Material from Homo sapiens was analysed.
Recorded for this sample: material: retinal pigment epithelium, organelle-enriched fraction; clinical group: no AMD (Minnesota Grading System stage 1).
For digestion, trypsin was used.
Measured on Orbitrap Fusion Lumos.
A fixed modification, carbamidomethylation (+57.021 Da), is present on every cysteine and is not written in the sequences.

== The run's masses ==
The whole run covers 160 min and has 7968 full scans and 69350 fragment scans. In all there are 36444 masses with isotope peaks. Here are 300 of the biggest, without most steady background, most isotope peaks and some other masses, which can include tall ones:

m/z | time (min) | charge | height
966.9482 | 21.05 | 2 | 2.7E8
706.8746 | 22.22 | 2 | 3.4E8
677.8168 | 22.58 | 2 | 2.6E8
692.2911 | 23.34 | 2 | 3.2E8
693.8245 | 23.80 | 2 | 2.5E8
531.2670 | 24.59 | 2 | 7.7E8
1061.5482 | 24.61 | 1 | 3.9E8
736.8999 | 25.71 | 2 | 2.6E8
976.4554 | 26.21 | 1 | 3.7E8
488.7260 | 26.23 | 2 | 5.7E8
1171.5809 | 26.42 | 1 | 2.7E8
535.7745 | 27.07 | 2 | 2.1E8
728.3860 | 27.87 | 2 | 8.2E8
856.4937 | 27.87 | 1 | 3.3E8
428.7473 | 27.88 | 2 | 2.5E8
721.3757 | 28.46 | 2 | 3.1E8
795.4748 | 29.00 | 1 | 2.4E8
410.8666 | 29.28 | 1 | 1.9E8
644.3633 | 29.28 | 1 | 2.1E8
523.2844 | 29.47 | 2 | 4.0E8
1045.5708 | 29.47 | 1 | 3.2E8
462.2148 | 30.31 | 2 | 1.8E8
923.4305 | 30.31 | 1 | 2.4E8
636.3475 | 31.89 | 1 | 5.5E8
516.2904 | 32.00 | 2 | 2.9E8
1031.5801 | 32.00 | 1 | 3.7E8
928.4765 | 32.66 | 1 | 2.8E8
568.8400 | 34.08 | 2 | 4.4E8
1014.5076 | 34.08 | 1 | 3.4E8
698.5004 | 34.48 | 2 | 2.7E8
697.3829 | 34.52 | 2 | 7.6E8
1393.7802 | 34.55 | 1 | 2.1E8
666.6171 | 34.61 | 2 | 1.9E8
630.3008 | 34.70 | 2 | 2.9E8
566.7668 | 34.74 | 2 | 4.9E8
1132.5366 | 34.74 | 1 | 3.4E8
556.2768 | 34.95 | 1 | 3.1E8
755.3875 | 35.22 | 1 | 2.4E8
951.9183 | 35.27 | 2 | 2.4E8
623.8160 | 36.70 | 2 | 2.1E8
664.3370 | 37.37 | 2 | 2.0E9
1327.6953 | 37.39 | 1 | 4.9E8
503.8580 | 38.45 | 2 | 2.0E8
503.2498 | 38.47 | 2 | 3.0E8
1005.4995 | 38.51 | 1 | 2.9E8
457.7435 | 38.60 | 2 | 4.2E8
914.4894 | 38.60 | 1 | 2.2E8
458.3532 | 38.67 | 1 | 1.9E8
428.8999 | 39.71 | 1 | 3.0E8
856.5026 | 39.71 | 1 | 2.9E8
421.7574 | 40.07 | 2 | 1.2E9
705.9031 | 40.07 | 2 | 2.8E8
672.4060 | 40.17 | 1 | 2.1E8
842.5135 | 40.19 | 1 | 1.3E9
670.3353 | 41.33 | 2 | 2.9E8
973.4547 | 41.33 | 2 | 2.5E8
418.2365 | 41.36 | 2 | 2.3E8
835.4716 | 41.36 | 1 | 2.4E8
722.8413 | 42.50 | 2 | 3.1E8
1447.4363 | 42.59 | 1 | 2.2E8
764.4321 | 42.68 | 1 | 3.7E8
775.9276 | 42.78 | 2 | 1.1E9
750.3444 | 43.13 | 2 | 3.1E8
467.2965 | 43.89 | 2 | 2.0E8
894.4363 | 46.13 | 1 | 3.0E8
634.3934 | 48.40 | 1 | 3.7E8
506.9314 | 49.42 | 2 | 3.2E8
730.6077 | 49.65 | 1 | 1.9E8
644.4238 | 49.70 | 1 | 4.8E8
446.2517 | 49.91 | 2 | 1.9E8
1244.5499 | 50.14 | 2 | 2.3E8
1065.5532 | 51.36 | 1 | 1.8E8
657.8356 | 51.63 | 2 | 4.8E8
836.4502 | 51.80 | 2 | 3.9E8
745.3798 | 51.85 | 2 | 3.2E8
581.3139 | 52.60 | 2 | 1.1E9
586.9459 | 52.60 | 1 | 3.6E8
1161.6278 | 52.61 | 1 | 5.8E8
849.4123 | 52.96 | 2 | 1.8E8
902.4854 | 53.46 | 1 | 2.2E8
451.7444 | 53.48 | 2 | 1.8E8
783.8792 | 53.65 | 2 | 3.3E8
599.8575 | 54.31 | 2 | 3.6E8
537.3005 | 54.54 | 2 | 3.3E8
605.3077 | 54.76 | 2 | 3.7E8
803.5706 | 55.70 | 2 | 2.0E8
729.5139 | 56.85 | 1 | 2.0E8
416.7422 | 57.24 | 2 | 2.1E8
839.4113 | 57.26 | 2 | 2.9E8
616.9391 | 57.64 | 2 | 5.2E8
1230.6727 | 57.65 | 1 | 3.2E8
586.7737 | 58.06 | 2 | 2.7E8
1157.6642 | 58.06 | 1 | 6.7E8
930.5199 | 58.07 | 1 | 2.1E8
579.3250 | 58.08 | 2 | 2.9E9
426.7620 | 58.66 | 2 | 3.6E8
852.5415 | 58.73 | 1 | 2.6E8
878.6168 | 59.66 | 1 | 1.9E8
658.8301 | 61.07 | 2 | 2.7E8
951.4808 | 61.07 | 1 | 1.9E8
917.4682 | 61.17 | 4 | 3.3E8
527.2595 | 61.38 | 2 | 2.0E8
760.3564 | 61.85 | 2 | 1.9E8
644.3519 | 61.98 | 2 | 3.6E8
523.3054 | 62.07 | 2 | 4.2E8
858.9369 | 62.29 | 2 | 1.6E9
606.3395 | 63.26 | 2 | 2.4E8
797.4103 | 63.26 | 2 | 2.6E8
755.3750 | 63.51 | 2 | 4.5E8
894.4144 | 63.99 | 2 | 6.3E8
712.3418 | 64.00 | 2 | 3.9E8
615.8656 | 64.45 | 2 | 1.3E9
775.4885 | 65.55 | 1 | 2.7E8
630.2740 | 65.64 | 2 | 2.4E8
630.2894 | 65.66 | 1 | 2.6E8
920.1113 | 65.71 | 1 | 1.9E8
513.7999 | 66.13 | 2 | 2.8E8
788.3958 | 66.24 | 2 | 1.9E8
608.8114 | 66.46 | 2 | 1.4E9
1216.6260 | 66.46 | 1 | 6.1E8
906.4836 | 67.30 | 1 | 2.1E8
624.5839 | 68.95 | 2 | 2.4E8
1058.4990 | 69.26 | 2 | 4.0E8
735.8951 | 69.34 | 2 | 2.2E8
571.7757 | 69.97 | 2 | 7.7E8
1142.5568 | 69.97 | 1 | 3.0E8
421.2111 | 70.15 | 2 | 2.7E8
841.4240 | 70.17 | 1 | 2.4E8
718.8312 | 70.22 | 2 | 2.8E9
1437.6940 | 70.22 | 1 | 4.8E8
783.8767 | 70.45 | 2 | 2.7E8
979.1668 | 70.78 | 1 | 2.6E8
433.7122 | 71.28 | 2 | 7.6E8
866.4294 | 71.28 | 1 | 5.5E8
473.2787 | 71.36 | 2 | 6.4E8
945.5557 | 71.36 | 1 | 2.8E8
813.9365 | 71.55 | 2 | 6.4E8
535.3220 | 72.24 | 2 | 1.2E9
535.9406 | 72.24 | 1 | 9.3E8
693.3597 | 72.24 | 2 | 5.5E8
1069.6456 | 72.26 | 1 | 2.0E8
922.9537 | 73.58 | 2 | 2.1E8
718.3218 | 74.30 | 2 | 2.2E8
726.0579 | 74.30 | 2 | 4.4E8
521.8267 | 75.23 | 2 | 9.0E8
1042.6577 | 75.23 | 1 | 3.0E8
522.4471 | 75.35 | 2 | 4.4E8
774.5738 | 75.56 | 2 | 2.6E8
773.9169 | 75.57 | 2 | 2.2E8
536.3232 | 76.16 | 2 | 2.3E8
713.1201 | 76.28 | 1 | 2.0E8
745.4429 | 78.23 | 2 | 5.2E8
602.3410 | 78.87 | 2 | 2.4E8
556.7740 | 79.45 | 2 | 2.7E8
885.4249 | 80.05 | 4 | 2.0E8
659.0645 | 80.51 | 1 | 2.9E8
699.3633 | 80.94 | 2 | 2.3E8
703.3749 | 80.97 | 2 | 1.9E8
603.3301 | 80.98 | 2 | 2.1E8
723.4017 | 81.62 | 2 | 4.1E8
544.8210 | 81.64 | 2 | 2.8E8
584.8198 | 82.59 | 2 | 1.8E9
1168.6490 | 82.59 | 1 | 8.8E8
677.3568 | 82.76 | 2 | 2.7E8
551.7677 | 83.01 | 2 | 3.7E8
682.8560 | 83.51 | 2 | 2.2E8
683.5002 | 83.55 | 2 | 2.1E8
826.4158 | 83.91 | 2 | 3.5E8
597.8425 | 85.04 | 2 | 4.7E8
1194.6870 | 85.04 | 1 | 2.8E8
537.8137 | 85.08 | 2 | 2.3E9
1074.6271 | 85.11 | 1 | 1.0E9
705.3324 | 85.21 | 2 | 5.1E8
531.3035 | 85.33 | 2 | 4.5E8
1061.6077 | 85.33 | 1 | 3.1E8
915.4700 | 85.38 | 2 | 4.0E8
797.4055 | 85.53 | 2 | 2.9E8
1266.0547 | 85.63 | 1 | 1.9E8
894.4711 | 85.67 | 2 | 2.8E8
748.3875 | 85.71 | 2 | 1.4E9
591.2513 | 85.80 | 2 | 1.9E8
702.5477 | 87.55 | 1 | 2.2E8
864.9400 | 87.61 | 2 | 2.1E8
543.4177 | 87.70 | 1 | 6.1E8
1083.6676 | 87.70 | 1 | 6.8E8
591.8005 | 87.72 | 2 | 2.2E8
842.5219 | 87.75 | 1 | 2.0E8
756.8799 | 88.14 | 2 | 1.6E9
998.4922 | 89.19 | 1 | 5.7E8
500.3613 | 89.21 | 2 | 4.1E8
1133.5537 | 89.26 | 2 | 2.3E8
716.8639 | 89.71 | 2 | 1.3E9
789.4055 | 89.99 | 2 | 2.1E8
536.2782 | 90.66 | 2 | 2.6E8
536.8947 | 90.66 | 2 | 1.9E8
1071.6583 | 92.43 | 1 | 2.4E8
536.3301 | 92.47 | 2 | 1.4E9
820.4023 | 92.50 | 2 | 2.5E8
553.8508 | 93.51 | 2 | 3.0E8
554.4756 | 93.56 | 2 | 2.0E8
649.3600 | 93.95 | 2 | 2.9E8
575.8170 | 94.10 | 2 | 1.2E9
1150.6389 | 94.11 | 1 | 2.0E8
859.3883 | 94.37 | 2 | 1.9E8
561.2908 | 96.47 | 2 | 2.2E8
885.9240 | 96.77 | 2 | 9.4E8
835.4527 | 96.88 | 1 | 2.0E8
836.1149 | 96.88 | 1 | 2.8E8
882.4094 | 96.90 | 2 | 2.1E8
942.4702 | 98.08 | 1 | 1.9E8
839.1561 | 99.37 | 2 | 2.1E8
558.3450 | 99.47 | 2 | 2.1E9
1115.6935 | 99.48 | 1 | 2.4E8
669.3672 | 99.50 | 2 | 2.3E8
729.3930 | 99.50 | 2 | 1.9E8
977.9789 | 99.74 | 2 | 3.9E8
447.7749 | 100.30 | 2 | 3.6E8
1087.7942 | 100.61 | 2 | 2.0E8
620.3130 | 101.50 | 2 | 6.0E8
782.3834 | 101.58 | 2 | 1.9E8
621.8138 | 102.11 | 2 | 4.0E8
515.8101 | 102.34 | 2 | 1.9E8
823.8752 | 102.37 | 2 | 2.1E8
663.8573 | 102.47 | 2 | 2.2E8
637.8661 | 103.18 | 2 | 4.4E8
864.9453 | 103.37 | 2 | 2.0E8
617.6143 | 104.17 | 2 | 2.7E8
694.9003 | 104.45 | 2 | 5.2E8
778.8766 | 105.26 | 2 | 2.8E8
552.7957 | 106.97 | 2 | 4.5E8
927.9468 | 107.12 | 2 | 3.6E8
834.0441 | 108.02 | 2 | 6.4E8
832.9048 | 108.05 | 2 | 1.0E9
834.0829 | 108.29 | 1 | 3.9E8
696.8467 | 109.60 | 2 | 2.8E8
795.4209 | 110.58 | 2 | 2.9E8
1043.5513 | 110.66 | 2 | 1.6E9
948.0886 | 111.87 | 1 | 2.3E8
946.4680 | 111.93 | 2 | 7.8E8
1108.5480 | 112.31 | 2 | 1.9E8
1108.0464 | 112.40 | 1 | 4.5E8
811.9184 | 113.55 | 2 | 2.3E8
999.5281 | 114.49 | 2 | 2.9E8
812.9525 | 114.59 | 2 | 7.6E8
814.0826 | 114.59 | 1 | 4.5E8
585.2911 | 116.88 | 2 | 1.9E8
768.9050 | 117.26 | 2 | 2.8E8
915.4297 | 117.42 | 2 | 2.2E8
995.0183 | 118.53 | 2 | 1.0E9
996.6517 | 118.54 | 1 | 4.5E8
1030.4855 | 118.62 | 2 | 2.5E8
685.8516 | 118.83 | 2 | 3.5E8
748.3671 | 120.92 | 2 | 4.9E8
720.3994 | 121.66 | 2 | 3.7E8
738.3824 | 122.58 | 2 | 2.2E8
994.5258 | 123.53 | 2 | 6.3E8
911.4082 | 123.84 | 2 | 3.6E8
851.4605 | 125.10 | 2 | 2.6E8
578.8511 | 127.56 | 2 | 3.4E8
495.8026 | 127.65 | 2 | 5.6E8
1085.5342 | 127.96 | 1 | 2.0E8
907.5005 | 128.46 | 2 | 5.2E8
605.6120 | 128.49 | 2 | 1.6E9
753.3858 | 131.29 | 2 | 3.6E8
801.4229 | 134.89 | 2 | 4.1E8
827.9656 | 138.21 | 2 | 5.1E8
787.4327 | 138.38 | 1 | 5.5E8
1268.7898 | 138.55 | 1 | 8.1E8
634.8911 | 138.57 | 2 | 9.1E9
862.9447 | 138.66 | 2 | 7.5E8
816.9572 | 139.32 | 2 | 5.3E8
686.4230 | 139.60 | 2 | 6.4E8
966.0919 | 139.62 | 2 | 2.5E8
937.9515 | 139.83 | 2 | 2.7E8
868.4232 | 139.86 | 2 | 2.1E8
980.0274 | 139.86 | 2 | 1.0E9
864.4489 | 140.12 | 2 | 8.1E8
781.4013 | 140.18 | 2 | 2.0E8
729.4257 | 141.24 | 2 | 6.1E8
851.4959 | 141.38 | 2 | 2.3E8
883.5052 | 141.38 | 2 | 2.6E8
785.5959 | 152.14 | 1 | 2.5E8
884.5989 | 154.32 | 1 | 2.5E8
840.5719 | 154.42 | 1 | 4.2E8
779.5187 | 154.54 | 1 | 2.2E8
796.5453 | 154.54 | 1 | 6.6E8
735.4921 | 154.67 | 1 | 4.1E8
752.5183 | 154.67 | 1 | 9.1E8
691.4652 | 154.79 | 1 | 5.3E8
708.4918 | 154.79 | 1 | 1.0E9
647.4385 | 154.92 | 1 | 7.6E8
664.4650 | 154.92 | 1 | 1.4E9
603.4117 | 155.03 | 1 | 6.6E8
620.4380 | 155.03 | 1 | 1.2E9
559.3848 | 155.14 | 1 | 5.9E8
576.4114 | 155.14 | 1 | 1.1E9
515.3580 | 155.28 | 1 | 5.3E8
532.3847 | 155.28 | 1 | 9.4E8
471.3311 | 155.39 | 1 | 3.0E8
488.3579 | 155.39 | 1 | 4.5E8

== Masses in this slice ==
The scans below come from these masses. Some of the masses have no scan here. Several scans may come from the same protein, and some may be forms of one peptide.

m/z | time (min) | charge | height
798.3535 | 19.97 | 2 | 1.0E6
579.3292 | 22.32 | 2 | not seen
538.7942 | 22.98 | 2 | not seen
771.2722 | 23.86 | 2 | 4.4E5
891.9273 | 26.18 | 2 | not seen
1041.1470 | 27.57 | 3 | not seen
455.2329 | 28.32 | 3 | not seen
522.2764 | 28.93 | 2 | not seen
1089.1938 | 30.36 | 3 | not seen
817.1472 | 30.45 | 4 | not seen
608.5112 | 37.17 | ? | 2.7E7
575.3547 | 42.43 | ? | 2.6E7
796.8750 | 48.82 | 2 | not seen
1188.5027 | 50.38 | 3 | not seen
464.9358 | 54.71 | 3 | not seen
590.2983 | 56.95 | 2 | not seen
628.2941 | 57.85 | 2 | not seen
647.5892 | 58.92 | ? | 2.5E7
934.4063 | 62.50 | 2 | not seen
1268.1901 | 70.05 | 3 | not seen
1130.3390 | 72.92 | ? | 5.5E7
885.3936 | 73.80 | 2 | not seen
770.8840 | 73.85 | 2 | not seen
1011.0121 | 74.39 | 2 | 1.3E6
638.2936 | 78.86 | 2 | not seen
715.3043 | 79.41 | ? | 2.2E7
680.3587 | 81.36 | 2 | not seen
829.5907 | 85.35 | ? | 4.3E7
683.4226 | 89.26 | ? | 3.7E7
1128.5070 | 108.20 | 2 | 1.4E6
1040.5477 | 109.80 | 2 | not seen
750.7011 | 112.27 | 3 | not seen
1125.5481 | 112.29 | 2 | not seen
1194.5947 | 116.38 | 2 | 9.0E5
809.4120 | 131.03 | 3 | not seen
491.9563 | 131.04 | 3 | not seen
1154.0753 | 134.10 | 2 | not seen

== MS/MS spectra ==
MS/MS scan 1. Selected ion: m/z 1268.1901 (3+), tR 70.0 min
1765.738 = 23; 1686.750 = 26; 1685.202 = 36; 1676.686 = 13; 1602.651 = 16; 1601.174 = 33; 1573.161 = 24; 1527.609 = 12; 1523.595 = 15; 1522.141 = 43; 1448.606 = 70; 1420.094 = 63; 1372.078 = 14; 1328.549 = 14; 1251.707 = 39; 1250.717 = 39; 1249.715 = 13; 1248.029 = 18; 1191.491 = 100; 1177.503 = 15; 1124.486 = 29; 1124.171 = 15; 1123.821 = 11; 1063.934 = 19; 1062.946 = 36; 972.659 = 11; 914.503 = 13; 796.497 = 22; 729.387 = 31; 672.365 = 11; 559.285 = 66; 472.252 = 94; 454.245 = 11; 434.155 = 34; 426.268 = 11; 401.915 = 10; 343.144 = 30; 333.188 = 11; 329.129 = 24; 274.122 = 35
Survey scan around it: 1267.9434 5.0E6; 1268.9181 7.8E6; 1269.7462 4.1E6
What each peak is:
m/z 333.188: y3
m/z 1527.609: y14
m/z 1062.946: y20^2+
m/z 1191.491: y22^2+
m/z 1248.029: y23^2+
m/z 1420.094: y26^2+
m/z 1448.606: y27^2+
m/z 1522.141: y28^2+
m/z 1601.174: y30^2+
m/z 1685.202: y32^2+
m/z 1123.821: y32^3+
m/z 274.122: b2
m/z 434.155: b3
m/z 1676.686: y32-17^2+
m/z 329.129: internal CPA
Top hit: LCCPAGTFGPSCLPCPGGTERPCGGYGQCEGEGTR (confidence 90%)
From: Protein disulfide isomerase CRELD1 (CRELD1, Q96HD1)

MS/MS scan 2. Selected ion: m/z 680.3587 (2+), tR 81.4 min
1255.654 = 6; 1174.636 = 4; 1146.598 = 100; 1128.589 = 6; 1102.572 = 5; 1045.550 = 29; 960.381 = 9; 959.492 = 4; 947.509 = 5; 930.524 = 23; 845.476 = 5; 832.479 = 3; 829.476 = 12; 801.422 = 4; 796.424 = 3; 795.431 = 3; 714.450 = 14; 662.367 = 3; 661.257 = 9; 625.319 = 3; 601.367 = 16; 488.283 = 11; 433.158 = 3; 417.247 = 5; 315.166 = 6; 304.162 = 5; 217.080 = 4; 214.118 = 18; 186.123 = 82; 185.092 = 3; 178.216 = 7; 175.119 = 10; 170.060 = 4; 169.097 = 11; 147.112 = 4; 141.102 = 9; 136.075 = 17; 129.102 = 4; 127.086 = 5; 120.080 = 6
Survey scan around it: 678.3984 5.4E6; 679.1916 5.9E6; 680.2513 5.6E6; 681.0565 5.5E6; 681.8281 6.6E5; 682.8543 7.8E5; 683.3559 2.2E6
What each peak is:
m/z 175.119: y1
m/z 304.162: y2
m/z 417.247: y3
m/z 488.283: y4
m/z 601.367: y5
m/z 714.450: y6
m/z 829.476: y7
m/z 930.524: y8
m/z 1045.550: y9
m/z 1146.598: y10
m/z 214.118: b2
m/z 315.166: b3
m/z 1128.589: y10-18
m/z 186.123: a2
m/z 217.080: internal TD
m/z 433.158: internal TDTD
Top hit: NVTDTDILALER (confidence 99%)
From: Golgi pH regulator A (GPR89A, B7ZAQ6)

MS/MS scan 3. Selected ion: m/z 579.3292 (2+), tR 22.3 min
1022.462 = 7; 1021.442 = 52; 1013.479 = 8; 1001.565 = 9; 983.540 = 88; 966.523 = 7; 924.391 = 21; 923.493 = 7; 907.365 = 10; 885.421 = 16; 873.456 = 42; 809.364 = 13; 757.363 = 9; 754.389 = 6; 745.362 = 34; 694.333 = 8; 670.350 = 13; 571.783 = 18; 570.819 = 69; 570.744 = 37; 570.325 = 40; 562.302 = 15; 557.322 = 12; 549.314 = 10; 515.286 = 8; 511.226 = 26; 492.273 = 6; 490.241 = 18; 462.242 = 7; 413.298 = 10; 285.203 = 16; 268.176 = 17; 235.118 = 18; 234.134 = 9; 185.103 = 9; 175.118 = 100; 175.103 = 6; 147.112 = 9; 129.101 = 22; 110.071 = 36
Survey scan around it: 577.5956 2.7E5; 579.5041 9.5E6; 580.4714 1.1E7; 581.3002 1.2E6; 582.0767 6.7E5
What each peak is:
m/z 175.118: y1
m/z 745.362: y6
m/z 873.456: y7
m/z 515.286: y8^2+
m/z 285.203: b2
m/z 413.298: b3
m/z 983.540: b8
m/z 492.273: b8^2+
m/z 268.176: b2-17
m/z 966.523: b8-17
m/z 570.325: p-18^2+
m/z 570.819: p-17^2+
Top hit: KRKPAWTDR (confidence 99%)
From: Inositol polyphosphate 5-phosphatase K (INPP5K, Q9BT40) (or a close relative)
Probably co-isolated: HPDDEMMKR, charge 2, m/z 579.75; its peaks: b2 235.118, y5 694.333, y6 809.364, y7 924.391, y8 1021.442

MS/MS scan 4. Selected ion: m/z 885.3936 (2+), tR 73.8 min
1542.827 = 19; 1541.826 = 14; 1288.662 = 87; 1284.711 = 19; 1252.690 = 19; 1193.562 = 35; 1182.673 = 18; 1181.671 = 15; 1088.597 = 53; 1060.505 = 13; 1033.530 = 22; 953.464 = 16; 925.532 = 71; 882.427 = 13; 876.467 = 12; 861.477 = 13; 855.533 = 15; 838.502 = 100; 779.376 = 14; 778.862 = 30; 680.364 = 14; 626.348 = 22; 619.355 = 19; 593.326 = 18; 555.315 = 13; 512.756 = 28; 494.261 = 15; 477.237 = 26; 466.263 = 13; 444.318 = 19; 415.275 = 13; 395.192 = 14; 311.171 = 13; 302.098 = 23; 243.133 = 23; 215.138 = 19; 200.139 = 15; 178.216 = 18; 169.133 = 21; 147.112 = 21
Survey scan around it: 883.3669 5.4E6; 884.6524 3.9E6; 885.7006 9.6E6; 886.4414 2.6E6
What each peak is:
m/z 147.112: y1
m/z 444.318: y4
m/z 861.477: y8
m/z 1033.530: y10
m/z 1193.562: y11
m/z 302.098: b3
Top hit: GDEFQCGDGTCVLAIK (confidence 90%)
From: Low-density lipoprotein receptor-related protein 8 (LRP8, Q14114)

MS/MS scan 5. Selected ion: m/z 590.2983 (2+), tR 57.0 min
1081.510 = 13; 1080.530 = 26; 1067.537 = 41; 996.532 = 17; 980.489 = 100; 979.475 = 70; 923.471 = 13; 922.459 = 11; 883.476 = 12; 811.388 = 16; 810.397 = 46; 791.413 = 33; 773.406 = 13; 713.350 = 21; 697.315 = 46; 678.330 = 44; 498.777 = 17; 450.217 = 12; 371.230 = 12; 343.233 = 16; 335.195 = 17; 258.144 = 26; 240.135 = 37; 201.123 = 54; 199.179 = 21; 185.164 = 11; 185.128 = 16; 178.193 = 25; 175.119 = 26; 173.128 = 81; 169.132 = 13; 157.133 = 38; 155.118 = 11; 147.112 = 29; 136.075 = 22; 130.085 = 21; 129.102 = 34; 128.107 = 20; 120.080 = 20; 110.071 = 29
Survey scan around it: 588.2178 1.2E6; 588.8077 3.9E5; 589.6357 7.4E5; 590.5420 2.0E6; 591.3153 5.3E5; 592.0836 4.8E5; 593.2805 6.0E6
What each peak is:
m/z 147.112: y1
m/z 335.195: y3
m/z 450.217: y4
m/z 678.330: y6
m/z 791.413: y7
m/z 922.459: y8
m/z 979.475: y9
m/z 1080.530: y10
m/z 201.123: b2
m/z 258.144: b3
m/z 129.102: y1-18
m/z 130.085: y1-17
m/z 773.406: y7-18
m/z 240.135: b3-18
m/z 173.128: a2
Top hit: VTGMIDLDTSK (confidence 99%)
From: Oxysterol-binding protein-related protein 2 (OSBPL2, Q9H1P3)

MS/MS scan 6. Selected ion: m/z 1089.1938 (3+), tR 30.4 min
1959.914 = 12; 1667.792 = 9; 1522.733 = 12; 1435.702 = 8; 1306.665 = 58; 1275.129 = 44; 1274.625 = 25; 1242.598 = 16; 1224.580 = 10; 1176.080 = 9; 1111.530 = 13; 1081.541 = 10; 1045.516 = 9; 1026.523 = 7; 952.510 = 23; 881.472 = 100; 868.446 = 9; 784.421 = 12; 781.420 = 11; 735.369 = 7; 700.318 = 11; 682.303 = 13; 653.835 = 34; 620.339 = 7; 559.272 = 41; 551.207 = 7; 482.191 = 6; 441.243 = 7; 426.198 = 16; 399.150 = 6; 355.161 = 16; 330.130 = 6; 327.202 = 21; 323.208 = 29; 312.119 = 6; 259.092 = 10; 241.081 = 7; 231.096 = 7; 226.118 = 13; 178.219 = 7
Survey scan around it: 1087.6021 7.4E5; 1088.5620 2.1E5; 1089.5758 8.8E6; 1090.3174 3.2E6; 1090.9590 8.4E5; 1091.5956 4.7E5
What each peak is:
m/z 559.272: y5
m/z 784.421: y7
m/z 881.472: y8
m/z 441.243: y8^2+
m/z 952.510: y9
m/z 1081.541: y10
m/z 1306.665: y12
m/z 653.835: y12^2+
m/z 1435.702: y13
m/z 1522.733: y14
m/z 1111.530: y22^2+
m/z 1274.625: y25^2+
m/z 259.092: b2
m/z 330.130: b3
m/z 1959.914: b20
m/z 241.081: b2-18
m/z 312.119: b3-18
m/z 399.150: b4-18
m/z 700.318: b7-18
m/z 231.096: a2
m/z 226.118: internal PQ
m/z 323.208: internal PPK
m/z 327.202: internal PTK
m/z 355.161: internal EPQ
m/z 426.198: internal PQEA
m/z 620.339: internal PPKPAE
m/z 1275.129: y25^2+ iso1
Top hit: EEASTSLPTKPTQGASSASEPQEAPPKPAEDK (confidence 90%)
From: Putative lipid scramblase CLPTM1 (CLPTM1, O96005)

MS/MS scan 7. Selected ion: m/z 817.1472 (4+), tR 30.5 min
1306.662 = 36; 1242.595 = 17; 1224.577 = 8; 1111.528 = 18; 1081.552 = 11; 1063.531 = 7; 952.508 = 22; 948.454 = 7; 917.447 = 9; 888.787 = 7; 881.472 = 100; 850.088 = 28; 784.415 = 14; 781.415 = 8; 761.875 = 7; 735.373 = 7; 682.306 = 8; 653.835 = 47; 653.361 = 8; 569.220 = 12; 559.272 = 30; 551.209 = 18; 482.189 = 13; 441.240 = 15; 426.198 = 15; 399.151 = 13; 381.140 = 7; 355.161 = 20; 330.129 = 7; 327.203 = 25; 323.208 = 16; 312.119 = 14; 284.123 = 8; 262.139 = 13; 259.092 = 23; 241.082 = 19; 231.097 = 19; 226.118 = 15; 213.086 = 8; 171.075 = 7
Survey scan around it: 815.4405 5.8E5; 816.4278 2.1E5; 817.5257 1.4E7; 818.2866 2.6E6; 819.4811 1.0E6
Same neutral mass as scan 6, at another charge and at about the same time. Shared peaks include scan 6's y7, y8, y8^2+, y9, y10, y12, y12^2+ and y22^2+.
What each peak is:
m/z 262.139: y2
m/z 559.272: y5
m/z 784.415: y7
m/z 881.472: y8
m/z 441.240: y8^2+
m/z 952.508: y9
m/z 1081.552: y10
m/z 1306.662: y12
m/z 653.835: y12^2+
m/z 761.875: y14^2+
m/z 948.454: y19^2+
m/z 1111.528: y22^2+
m/z 850.088: y25^3+
m/z 259.092: b2
m/z 330.129: b3
m/z 241.082: b2-18
m/z 312.119: b3-18
m/z 399.151: b4-18
m/z 231.097: a2
m/z 226.118: internal PQ
m/z 323.208: internal PPK
m/z 327.203: internal PTK
m/z 355.161: internal EPQ
m/z 426.198: internal PQEA
m/z 653.361: internal PTKPTQ
Top hit: EEASTSLPTKPTQGASSASEPQEAPPKPAEDK (confidence 90%)
From: Putative lipid scramblase CLPTM1 (CLPTM1, O96005)

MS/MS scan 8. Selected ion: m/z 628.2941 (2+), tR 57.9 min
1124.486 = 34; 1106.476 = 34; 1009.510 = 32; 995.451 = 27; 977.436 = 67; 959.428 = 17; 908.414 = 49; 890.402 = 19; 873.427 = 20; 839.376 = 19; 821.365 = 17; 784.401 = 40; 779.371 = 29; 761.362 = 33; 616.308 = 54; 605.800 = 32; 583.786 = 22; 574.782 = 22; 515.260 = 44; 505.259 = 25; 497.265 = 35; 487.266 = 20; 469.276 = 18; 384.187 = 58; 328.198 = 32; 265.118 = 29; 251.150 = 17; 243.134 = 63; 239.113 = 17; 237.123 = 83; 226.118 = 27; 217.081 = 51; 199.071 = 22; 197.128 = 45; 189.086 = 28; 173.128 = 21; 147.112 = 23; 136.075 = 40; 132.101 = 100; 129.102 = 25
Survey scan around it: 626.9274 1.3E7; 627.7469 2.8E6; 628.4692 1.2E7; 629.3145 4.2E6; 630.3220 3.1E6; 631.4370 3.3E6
What each peak is:
m/z 132.101: y1
m/z 265.118: b2
m/z 515.260: b4
m/z 616.308: b5
m/z 779.371: b6
m/z 908.414: b7
m/z 995.451: b8
m/z 1124.486: b9
m/z 243.134: y2-18
m/z 761.362: b6-18
m/z 890.402: b7-18
m/z 977.436: b8-18
m/z 1106.476: b9-18
m/z 237.123: a2
m/z 487.266: a4
m/z 189.086: internal ES-28
m/z 199.071: internal ES-18
m/z 217.081: internal ES
m/z 239.113: internal HT
m/z 251.150: internal LH
m/z 136.075: immonium Y
Top hit: TYLHTYESEI (confidence 99%)
From: Autotaxin (ENPP2, Q13822)

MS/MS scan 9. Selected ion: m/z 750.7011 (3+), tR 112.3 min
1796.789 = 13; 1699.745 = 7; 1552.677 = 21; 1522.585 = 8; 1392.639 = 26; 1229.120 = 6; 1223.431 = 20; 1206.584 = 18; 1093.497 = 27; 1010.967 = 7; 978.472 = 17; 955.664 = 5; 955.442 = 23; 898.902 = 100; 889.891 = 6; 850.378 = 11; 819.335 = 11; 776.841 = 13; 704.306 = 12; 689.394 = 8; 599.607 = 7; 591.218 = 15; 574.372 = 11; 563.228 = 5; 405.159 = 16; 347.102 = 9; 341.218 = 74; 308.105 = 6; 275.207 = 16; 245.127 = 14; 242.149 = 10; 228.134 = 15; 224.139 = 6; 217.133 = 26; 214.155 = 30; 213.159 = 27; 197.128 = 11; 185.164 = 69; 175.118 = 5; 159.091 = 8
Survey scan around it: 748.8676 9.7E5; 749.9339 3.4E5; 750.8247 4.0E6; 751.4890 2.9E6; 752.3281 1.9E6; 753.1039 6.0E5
What each peak is:
m/z 275.207: y2
m/z 574.372: y4
m/z 689.394: y5
m/z 978.472: y7
m/z 1093.497: y8
m/z 1206.584: y9
m/z 1392.639: y11
m/z 1552.677: y12
m/z 776.841: y12^2+
m/z 1699.745: y13
m/z 850.378: y13^2+
m/z 1796.789: y14
m/z 898.902: y14^2+
m/z 955.442: y15^2+
m/z 213.159: b2
m/z 341.218: b3
m/z 889.891: y14-18^2+
m/z 1010.967: y16-17^2+
m/z 185.164: a2
m/z 214.155: internal QI-28
m/z 217.133: internal PF-28
m/z 228.134: internal VQ
m/z 242.149: internal QI
m/z 245.127: internal PF
m/z 308.105: internal FC
m/z 347.102: internal CGE
m/z 405.159: internal PFC
m/z 591.218: internal PFCGE
m/z 704.306: internal PFCGEI
m/z 159.091: immonium W
Top hit: IVQIPFCGEIDCEDWIKK (confidence 99%)
From: Bifunctional glutamate/proline--tRNA ligase (EPRS1, P07814)

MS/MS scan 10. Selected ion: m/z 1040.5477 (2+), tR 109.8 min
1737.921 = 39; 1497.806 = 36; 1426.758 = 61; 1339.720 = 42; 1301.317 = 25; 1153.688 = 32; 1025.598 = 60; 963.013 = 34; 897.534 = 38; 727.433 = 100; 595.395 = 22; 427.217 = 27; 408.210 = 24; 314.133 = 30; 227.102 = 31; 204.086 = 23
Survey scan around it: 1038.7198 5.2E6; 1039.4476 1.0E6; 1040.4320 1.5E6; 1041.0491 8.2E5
What each peak is:
m/z 727.433: y7
m/z 897.534: y9
m/z 1025.598: y11
m/z 1339.720: y15
m/z 1426.758: y16
m/z 1497.806: y17
m/z 227.102: internal PE
m/z 314.133: internal PES
m/z 427.217: internal PESL
Top hit: GVPESLASGEGAGAGLPALDLAK (confidence 90%)
From: Putative hydrolase DDAH2 (DDAH2, O95865)

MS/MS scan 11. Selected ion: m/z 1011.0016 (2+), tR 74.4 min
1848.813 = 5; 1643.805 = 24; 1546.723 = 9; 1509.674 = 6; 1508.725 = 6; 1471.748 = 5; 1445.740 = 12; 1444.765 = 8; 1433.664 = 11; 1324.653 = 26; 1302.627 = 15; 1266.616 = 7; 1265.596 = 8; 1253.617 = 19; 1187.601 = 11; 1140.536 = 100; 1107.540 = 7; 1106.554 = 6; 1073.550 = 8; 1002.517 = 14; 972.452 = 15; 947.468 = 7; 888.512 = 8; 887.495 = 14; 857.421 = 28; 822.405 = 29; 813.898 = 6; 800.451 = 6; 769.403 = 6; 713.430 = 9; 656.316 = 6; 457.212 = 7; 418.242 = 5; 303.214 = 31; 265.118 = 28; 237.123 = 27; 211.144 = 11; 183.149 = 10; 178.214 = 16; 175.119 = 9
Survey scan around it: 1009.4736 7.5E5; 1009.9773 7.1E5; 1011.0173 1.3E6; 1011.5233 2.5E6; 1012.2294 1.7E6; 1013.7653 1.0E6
What each peak is:
m/z 175.119: y1
m/z 303.214: y2
m/z 418.242: y3
m/z 713.430: y6
m/z 887.495: y8
m/z 1002.517: y9
m/z 1073.550: y10
m/z 1187.601: y11
m/z 1302.627: y12
m/z 1433.664: y13
m/z 1643.805: y15
m/z 822.405: y15^2+
m/z 265.118: b2
m/z 813.898: y15-17^2+
m/z 237.123: a2
m/z 183.149: internal IP-28
m/z 211.144: internal IP
m/z 457.212: internal PLMD
Top hit: TYIPLMDNADSSPVVDKR (confidence 99%)
From: Kinectin (KTN1, Q86UP2)

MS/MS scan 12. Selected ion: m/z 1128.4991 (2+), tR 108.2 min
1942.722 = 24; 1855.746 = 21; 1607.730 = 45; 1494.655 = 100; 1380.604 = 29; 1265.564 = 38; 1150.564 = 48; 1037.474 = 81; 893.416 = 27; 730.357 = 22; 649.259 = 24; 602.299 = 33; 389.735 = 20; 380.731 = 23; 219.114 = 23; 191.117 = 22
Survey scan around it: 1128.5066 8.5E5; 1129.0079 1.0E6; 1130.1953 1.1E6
What each peak is:
m/z 602.299: y6
m/z 730.357: y7
m/z 893.416: y8
m/z 1037.474: y10
m/z 1150.564: y11
m/z 1265.564: y12
m/z 1380.604: y13
m/z 1494.655: y14
m/z 1607.730: y15
m/z 219.114: b2
m/z 649.259: b5
m/z 191.117: a2
Top hit: AFEDWLNDDLGSYQGAQGNR (confidence 99%)
From: ADP-ribosylation factor GTPase-activating protein 1 (ARFGAP1, Q8N6T3)

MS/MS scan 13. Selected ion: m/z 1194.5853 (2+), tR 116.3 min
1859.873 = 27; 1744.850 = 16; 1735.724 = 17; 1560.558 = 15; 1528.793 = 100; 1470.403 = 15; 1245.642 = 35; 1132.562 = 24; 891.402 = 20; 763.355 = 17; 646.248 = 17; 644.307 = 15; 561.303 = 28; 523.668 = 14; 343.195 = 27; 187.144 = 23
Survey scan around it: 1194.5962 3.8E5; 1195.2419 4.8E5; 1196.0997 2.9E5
What each peak is:
m/z 561.303: y5
m/z 763.355: y7
m/z 891.402: y8
m/z 1132.562: y10
m/z 1245.642: y11
m/z 1528.793: y14
m/z 1744.850: y16
m/z 1859.873: y17
m/z 343.195: b3
m/z 644.307: b5
m/z 187.144: a2
Top hit: TLQWDTDPSVLQLQSDSELGR (confidence 90%)
From: Cytoplasmic dynein 1 intermediate chain 1 (DYNC1I1, O14576)

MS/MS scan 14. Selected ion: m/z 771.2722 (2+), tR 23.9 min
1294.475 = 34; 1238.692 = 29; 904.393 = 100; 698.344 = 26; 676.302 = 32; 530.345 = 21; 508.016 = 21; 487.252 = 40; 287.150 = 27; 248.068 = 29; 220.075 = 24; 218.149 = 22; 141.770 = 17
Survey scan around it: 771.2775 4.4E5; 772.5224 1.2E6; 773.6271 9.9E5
What each peak is:
m/z 676.302: y7
m/z 904.393: y9
m/z 1294.475: y12
m/z 248.068: b2
m/z 220.075: a2
Top hit: SCDCDPMGSQDGGR (confidence 60%)
From: Laminin subunit beta-2 (LAMB2, P55268), if the peptide is right

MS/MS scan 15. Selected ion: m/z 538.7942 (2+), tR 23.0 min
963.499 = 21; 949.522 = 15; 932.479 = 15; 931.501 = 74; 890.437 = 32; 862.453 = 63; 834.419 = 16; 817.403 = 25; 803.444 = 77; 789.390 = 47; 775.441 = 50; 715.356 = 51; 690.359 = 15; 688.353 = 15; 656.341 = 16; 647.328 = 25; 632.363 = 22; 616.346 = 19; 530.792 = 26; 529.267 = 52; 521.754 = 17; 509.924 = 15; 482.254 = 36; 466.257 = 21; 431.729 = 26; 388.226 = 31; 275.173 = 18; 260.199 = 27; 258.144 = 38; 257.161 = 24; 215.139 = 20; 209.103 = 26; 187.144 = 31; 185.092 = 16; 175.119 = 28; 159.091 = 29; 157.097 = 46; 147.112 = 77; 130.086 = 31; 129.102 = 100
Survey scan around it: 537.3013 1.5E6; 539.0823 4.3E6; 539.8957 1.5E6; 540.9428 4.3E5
What each peak is:
m/z 147.112: y1
m/z 260.199: y2
m/z 647.328: y5
m/z 862.453: y7
m/z 431.729: y7^2+
m/z 963.499: y8
m/z 482.254: y8^2+
m/z 215.139: b2
m/z 688.353: b6
m/z 817.403: b7
m/z 129.102: y1-18
m/z 130.086: y1-17
m/z 187.144: a2
Top hit: LTSKEEELK (confidence 99%)
From: Kinectin (KTN1, Q86UP2)

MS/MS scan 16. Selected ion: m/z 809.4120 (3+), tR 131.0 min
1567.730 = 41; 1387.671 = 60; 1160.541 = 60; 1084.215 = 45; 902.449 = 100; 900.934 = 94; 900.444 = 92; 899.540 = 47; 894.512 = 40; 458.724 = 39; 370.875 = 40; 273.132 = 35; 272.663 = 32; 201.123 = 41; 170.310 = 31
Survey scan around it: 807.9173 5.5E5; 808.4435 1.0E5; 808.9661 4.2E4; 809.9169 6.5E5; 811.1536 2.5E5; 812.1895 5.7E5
What each peak is:
m/z 902.449: y7
m/z 1160.541: y9
m/z 1387.671: y11
m/z 900.444: y15^2+
m/z 201.123: b2
Top hit: LSLEAIPDTVNLEEPFHITCK (confidence 90%)
From: Trafficking protein particle complex subunit 13 (TRAPPC13, A5PLN9)

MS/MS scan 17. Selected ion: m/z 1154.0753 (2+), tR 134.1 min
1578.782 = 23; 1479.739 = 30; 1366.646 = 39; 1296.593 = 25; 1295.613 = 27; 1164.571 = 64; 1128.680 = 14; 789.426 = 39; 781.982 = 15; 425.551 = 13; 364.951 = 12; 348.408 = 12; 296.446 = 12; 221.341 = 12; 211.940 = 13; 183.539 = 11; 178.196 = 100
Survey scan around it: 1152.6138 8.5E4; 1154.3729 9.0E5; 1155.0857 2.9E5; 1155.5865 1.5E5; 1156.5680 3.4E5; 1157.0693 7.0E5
What each peak is:
m/z 789.426: y7
m/z 1164.571: y10
m/z 1295.613: y11
m/z 1366.646: y12
m/z 1479.739: y13
Top hit: WVDTQVVLAMPYDTPVPGYR (confidence 90%)
From: Glycogen phosphorylase, muscle form (PYGM, P11217)

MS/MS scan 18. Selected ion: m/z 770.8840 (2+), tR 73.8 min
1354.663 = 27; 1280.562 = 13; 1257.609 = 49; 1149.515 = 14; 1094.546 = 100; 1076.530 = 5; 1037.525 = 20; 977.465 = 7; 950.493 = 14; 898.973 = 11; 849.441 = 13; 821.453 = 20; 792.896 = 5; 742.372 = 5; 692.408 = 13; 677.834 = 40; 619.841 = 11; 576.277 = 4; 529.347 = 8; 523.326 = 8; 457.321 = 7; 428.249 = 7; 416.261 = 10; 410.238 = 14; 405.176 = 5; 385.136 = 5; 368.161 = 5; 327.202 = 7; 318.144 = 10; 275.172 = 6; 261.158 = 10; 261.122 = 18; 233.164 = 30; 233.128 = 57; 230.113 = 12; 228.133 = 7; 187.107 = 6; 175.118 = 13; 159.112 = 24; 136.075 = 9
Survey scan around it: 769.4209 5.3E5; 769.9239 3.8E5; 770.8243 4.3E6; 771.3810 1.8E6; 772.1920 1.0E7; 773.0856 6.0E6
What each peak is:
m/z 175.118: y1
m/z 416.261: y3
m/z 529.347: y4
m/z 692.408: y5
m/z 821.453: y6
m/z 950.493: y7
m/z 1037.525: y8
m/z 1094.546: y9
m/z 1257.609: y10
m/z 1354.663: y11
m/z 677.834: y11^2+
m/z 187.107: b2
m/z 1076.530: y9-18
m/z 159.112: a2
m/z 233.128: internal PY-28
m/z 261.122: internal PY
m/z 318.144: internal PYG
m/z 405.176: internal PYGS
m/z 136.075: immonium Y
Top hit: SVPYGSEEYLQLR (confidence 99%)
From: AarF domain-containing protein kinase 1 (ADCK1, Q86TW2)
Probably co-isolated: FIMGDSSVQDQWK, charge 2, m/z 770.86; its peaks: b2 261.158, y4 576.277, y8 977.465, y10 1149.515, y11 1280.562

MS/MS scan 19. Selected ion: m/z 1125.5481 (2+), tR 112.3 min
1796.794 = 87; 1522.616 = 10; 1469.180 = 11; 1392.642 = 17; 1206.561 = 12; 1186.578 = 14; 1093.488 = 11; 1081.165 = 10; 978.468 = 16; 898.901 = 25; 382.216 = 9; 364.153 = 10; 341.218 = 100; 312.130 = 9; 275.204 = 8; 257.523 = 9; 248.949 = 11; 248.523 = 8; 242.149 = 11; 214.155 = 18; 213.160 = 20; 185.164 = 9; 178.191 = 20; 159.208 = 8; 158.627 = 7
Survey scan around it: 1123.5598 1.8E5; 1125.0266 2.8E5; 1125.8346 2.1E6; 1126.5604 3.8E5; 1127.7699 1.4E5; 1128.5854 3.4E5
The same neutral mass as scan 9, in a different charge state and at about the same time. Recurring here: scan 9's b3, y2, y7, y8, y9, y11, y14 and y14^2+.
What each peak is:
m/z 275.204: y2
m/z 978.468: y7
m/z 1093.488: y8
m/z 1206.561: y9
m/z 1392.642: y11
m/z 1796.794: y14
m/z 898.901: y14^2+
m/z 213.160: b2
m/z 341.218: b3
m/z 185.164: a2
m/z 214.155: internal QI-28
m/z 242.149: internal QI
Top hit: IVQIPFCGEIDCEDWIKK (confidence 90%)
From: Bifunctional glutamate/proline--tRNA ligase (EPRS1, P07814)

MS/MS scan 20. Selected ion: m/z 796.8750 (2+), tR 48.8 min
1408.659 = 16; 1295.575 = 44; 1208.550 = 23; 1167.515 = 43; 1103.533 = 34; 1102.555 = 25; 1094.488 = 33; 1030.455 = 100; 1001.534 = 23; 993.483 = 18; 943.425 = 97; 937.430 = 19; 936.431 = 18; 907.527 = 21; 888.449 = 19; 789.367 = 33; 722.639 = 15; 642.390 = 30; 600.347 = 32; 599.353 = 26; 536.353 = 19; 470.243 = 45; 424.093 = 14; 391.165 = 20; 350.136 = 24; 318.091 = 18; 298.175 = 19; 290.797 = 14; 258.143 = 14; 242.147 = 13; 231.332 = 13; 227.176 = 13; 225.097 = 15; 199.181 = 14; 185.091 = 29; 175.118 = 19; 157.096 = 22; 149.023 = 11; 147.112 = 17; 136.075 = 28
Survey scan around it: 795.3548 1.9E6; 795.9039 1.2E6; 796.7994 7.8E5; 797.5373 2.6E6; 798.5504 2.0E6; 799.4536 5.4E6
What each peak is:
m/z 175.118: y1
m/z 470.243: y4
m/z 789.367: y7
m/z 936.431: y8
m/z 1094.488: y10
m/z 1208.550: y11
m/z 1295.575: y12
m/z 1408.659: y13
m/z 185.091: b2
m/z 298.175: b3
m/z 157.096: a2
m/z 937.430: y8 iso1
Top hit: SPISNGTFGFDGHTR (confidence 99%)
From: Sodium-dependent phosphate transporter 2 (SLC20A2, Q08357)

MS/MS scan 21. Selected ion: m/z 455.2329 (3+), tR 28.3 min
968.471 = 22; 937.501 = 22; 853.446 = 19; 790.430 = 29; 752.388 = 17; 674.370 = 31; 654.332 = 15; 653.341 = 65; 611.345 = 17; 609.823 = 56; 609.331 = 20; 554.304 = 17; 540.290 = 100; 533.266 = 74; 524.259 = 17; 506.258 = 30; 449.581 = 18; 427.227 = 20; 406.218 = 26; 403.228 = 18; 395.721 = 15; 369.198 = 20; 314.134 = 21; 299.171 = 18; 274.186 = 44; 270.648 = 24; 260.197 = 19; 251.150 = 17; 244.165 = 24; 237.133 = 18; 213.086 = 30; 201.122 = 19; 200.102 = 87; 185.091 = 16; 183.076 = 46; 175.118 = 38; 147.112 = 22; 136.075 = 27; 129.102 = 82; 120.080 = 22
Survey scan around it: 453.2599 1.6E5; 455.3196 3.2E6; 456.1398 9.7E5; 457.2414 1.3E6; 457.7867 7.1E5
What each peak is:
m/z 175.118: y1
m/z 369.198: y3
m/z 506.258: y4
m/z 752.388: y6
m/z 853.446: y7
m/z 427.227: y7^2+
m/z 968.471: y8
m/z 533.266: y9^2+
m/z 200.102: b2
m/z 299.171: b3
m/z 524.259: y9-18^2+
m/z 183.076: b2-17
m/z 314.134: internal PDT
m/z 120.080: immonium F
Top hit: AQVPDTVFHHGR (confidence 99%)
From: Myelin regulatory factor (MYRF, Q9Y2G1)
Probably co-isolated: KQGIFHIHEVR, charge 3, m/z 455.26; its peaks: y2 274.186, y3 403.228, y4 540.290, y6 790.430, y7 937.501

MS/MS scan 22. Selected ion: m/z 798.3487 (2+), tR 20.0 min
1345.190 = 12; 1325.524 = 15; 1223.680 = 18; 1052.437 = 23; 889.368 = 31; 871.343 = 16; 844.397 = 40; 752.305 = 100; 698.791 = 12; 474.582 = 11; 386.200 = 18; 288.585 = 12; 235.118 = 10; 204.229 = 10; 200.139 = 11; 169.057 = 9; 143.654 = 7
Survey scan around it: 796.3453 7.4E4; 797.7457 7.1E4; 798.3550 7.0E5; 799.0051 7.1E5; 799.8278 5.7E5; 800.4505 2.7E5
What each peak is:
m/z 752.305: y6
m/z 889.368: y7
m/z 1052.437: y8
m/z 1325.524: y11
m/z 698.791: y12^2+
m/z 200.139: b2
m/z 386.200: b4
m/z 844.397: b8
m/z 871.343: y7-18
m/z 235.118: internal HP
Top hit: AKADSAYHPSCTCK (confidence 90%)
From: Choline dehydrogenase, mitochondrial (CHDH, Q8NE62)

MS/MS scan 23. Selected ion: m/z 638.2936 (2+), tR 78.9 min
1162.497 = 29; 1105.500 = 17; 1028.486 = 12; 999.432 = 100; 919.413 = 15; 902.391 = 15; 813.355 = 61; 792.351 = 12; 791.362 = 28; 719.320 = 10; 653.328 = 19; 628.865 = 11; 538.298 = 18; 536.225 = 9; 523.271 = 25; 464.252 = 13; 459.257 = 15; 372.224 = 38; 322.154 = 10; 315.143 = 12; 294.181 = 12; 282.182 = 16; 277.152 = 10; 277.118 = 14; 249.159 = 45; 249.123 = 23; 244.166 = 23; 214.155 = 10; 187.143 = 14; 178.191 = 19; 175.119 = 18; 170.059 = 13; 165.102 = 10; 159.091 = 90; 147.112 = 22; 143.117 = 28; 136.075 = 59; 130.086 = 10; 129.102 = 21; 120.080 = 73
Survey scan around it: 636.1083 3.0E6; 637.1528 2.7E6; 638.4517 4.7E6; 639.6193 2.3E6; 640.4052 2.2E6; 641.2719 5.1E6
What each peak is:
m/z 175.119: y1
m/z 538.298: y4
m/z 653.328: y5
m/z 813.355: y6
m/z 999.432: y7
m/z 1162.497: y8
m/z 277.152: b2
m/z 249.159: a2
m/z 136.075: immonium Y
m/z 159.091: immonium W
Top hit: IYWCDLSYR (confidence 99%)
From: Low-density lipoprotein receptor-related protein 8 (LRP8, Q14114)

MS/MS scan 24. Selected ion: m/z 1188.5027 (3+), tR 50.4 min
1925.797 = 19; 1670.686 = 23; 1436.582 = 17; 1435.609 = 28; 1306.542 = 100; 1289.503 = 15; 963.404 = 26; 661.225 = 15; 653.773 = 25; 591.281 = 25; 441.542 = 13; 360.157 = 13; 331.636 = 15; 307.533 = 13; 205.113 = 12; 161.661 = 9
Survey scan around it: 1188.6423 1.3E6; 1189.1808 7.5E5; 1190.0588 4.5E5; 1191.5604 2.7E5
What each peak is: none
Top hit: unknown

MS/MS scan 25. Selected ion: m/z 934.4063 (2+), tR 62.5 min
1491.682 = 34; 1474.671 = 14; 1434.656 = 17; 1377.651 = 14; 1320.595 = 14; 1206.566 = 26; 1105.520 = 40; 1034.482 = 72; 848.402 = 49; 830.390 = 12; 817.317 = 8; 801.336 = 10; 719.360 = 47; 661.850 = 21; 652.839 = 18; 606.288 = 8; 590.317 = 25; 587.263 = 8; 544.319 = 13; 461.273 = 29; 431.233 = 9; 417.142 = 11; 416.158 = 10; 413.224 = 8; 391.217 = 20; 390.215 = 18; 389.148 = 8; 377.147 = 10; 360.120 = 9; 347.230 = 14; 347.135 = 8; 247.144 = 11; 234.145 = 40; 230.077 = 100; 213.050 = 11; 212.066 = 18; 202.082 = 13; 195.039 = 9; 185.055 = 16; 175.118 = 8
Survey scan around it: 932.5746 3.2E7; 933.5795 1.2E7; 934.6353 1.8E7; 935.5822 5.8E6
What each peak is:
m/z 234.145: y2
m/z 347.230: y3
m/z 461.273: y4
m/z 590.317: y5
m/z 719.360: y6
m/z 848.402: y7
m/z 1034.482: y8
m/z 1105.520: y9
m/z 1206.566: y10
m/z 1434.656: y13
m/z 1491.682: y14
m/z 230.077: b2
m/z 377.147: b3
m/z 830.390: y7-18
m/z 212.066: b2-18
m/z 213.050: b2-17
m/z 360.120: b3-17
m/z 416.158: b4-18
m/z 417.142: b4-17
m/z 817.317: b9-17
m/z 202.082: a2
Top hit: DNFGGGNTAWEEENLSK (confidence 99%)
From: Protein disulfide isomerase CRELD1 (CRELD1, Q96HD1)

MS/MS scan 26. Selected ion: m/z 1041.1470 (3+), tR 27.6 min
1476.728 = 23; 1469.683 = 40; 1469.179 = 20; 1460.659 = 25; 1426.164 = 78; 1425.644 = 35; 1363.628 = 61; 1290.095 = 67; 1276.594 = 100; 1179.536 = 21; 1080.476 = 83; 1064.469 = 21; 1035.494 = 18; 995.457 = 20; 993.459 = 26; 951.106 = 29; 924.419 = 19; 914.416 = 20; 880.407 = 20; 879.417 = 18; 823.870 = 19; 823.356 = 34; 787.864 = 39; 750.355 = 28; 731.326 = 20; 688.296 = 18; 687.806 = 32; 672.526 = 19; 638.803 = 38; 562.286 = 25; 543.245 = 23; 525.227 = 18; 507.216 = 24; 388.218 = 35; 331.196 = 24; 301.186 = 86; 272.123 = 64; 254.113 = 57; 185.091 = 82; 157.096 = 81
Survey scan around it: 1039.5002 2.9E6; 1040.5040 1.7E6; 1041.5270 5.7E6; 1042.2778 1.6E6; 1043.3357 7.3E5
What each peak is:
m/z 301.186: y3
m/z 388.218: y4
m/z 562.286: y6
m/z 750.355: y8
m/z 879.417: y9
m/z 993.459: y10
m/z 1080.476: y11
m/z 1179.536: y12
m/z 1276.594: y13
m/z 638.803: y13^2+
m/z 1363.628: y14
m/z 1476.728: y15
m/z 995.457: y20^2+
m/z 1290.095: y26^2+
m/z 1425.644: y29^2+
m/z 1469.179: y30^2+
m/z 185.091: b2
m/z 272.123: b3
m/z 543.245: b6
m/z 823.356: b17^2+
m/z 787.864: y16-17^2+
m/z 1460.659: y30-17^2+
m/z 254.113: b3-18
m/z 525.227: b6-18
m/z 914.416: b19-18^2+
m/z 157.096: a2
m/z 1469.683: y30^2+ iso1
Top hit: SPSPSSPAAVNHHSSSDISPVSNESTSSSPGK (confidence 90%)
From: Peroxisomal membrane protein PEX14 (PEX14, O75381)

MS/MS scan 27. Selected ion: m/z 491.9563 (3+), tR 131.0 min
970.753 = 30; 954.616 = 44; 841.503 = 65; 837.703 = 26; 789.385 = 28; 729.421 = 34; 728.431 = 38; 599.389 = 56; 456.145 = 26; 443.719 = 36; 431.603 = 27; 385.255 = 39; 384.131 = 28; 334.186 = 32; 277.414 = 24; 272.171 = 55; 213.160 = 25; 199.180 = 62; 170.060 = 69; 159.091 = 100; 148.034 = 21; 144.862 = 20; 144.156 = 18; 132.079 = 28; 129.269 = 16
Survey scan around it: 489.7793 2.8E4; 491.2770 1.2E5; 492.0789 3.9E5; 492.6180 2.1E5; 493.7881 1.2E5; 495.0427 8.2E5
What each peak is:
m/z 272.171: y2
m/z 385.255: y3
m/z 599.389: y5
m/z 728.431: y6
m/z 841.503: y7
m/z 334.186: internal PVH
m/z 159.091: immonium W
Top hit: WPVHLLETLLPR (confidence 99%)
From: Glycogen phosphorylase, muscle form (PYGM, P11217)

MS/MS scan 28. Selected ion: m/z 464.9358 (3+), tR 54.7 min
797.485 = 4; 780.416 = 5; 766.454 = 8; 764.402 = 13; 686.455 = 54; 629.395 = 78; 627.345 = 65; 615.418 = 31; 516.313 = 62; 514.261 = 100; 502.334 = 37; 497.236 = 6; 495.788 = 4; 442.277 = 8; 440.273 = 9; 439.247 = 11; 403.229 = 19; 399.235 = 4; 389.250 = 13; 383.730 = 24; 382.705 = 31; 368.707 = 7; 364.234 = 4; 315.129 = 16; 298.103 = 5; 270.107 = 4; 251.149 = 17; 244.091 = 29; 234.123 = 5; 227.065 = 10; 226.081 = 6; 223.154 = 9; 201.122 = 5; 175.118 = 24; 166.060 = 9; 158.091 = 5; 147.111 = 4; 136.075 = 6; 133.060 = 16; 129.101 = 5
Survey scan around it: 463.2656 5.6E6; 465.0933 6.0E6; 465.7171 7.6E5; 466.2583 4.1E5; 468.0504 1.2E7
What each peak is:
m/z 175.118: y1
m/z 403.229: y3
m/z 516.313: y4
m/z 629.395: y5
m/z 766.454: y6
m/z 383.730: y6^2+
m/z 440.273: y7^2+
m/z 399.235: b3
m/z 514.261: b4
m/z 627.345: b5
m/z 764.402: b6
m/z 382.705: b6^2+
m/z 439.247: b7^2+
m/z 495.788: b8^2+
m/z 158.091: y1-17
m/z 497.236: b4-17
m/z 223.154: internal IH-28
m/z 251.149: internal IH
m/z 364.234: internal IHL
Top hit: RIEDIHLLVER (confidence 99%)
From: Autotaxin (ENPP2, Q13822)

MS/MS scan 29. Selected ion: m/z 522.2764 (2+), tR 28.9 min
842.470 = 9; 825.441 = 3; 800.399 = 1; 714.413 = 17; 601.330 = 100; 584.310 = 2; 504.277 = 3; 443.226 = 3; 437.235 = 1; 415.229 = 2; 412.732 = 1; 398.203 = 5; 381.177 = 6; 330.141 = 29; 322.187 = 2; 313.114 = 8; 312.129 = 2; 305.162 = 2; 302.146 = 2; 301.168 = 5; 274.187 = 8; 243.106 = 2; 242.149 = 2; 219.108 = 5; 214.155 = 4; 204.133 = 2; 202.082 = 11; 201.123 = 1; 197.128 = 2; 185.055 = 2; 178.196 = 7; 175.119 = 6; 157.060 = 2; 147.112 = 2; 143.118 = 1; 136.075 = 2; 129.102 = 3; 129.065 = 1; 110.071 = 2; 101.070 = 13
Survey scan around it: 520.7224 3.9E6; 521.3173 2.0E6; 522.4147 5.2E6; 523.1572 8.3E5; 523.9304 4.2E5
What each peak is:
m/z 175.119: y1
m/z 274.187: y2
m/z 504.277: y4
m/z 601.330: y5
m/z 301.168: y5^2+
m/z 714.413: y6
m/z 842.470: y7
m/z 202.082: b2
m/z 330.141: b3
m/z 443.226: b4
m/z 825.441: y7-17
m/z 412.732: y7-18^2+
m/z 185.055: b2-17
m/z 312.129: b3-18
m/z 313.114: b3-17
m/z 302.146: a3
m/z 415.229: a4
m/z 214.155: internal QI-28
m/z 242.149: internal QI
m/z 243.106: internal NQ
m/z 101.070: immonium Q
Top hit: SNQIPTEVR (confidence 99%)
From: FUN14 domain-containing protein 2 (FUNDC2, Q9BWH2)

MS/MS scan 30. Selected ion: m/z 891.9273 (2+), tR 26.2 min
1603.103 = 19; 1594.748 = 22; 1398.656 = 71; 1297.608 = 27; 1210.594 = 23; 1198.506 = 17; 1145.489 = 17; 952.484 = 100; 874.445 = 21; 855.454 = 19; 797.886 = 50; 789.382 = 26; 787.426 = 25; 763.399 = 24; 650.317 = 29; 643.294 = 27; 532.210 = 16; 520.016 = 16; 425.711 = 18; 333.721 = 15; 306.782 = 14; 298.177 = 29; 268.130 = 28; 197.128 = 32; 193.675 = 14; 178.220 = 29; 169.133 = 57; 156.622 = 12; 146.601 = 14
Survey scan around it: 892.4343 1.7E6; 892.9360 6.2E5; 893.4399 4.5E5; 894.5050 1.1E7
What each peak is:
m/z 952.484: y8
m/z 1210.594: y10
m/z 1297.608: y11
m/z 1398.656: y12
m/z 1594.748: y14
m/z 797.886: y14^2+
m/z 789.382: y14-17^2+
m/z 268.130: b3-18
m/z 169.133: internal PV-28
m/z 197.128: internal PV
m/z 298.177: internal TPV
m/z 643.294: internal PVTSEE
Top hit: STPVTSEEPHTNIQDK (confidence 90%)
From: Cyclic nucleotide-gated channel beta-3 (CNGB3, Q9NQW8)

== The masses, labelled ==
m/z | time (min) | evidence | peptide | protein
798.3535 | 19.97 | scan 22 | AKADSAYHPSCTCK | CHDH
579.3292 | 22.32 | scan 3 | KRKPAWTDR | INPP5K (or a close relative)
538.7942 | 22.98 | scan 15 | LTSKEEELK | KTN1
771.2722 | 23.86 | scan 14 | SCDCDPMGSQDGGR (uncertain) | LAMB2, if the peptide is right
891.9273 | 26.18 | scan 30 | STPVTSEEPHTNIQDK | CNGB3
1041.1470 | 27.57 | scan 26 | SPSPSSPAAVNHHSSSDISPVSNESTSSSPGK | PEX14
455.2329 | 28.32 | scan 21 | AQVPDTVFHHGR | MYRF
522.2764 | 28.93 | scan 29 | SNQIPTEVR | FUNDC2
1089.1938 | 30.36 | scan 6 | EEASTSLPTKPTQGASSASEPQEAPPKPAEDK | CLPTM1
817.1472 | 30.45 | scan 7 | EEASTSLPTKPTQGASSASEPQEAPPKPAEDK | CLPTM1
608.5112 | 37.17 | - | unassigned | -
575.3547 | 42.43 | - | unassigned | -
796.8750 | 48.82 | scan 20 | SPISNGTFGFDGHTR | SLC20A2
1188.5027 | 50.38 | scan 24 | unassigned | -
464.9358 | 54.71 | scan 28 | RIEDIHLLVER | ENPP2
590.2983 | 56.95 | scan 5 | VTGMIDLDTSK | OSBPL2
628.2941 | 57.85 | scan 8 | TYLHTYESEI | ENPP2
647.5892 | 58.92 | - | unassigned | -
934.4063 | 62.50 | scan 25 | DNFGGGNTAWEEENLSK | CRELD1
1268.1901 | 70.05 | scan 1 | LCCPAGTFGPSCLPCPGGTERPCGGYGQCEGEGTR | CRELD1
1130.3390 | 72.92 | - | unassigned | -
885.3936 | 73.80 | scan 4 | GDEFQCGDGTCVLAIK | LRP8
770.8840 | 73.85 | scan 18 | SVPYGSEEYLQLR | ADCK1
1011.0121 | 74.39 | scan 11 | TYIPLMDNADSSPVVDKR | KTN1
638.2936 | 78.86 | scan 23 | IYWCDLSYR | LRP8
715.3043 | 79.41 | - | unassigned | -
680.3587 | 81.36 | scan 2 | NVTDTDILALER | GPR89A
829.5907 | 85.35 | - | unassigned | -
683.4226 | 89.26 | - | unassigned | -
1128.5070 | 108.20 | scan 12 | AFEDWLNDDLGSYQGAQGNR | ARFGAP1
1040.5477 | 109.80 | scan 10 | GVPESLASGEGAGAGLPALDLAK | DDAH2
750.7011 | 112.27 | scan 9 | IVQIPFCGEIDCEDWIKK | EPRS1
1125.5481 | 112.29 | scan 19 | IVQIPFCGEIDCEDWIKK | EPRS1
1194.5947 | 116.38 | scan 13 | TLQWDTDPSVLQLQSDSELGR | DYNC1I1
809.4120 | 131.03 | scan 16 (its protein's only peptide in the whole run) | LSLEAIPDTVNLEEPFHITCK | TRAPPC13 (rests on one peptide)
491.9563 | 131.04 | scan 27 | WPVHLLETLLPR | PYGM
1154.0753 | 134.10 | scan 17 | WVDTQVVLAMPYDTPVPGYR | PYGM

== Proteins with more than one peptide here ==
- Scans 1 and 25: 2 peptides of Protein disulfide isomerase CRELD1 (CRELD1, Q96HD1). These scans cover residues 66-82 and 141-175 of its 420 residues.
- Scans 4 and 23: 2 peptides of Low-density lipoprotein receptor-related protein 8 (LRP8, Q14114). These scans cover residues 301-316 and 464-472 of its 963 residues.
- Scans 8 and 28: 2 peptides of Autotaxin (ENPP2, Q13822). These scans cover residues 440-450 and 854-863 of its 863 residues.
- Scans 11 and 15: 2 peptides of Kinectin (KTN1, Q86UP2). These scans cover residues 232-249 and 630-638 of its 1357 residues.
- Scans 17 and 27: 2 peptides of Glycogen phosphorylase, muscle form (PYGM, P11217). These scans cover residues 216-235 and 388-399 of its 842 residues.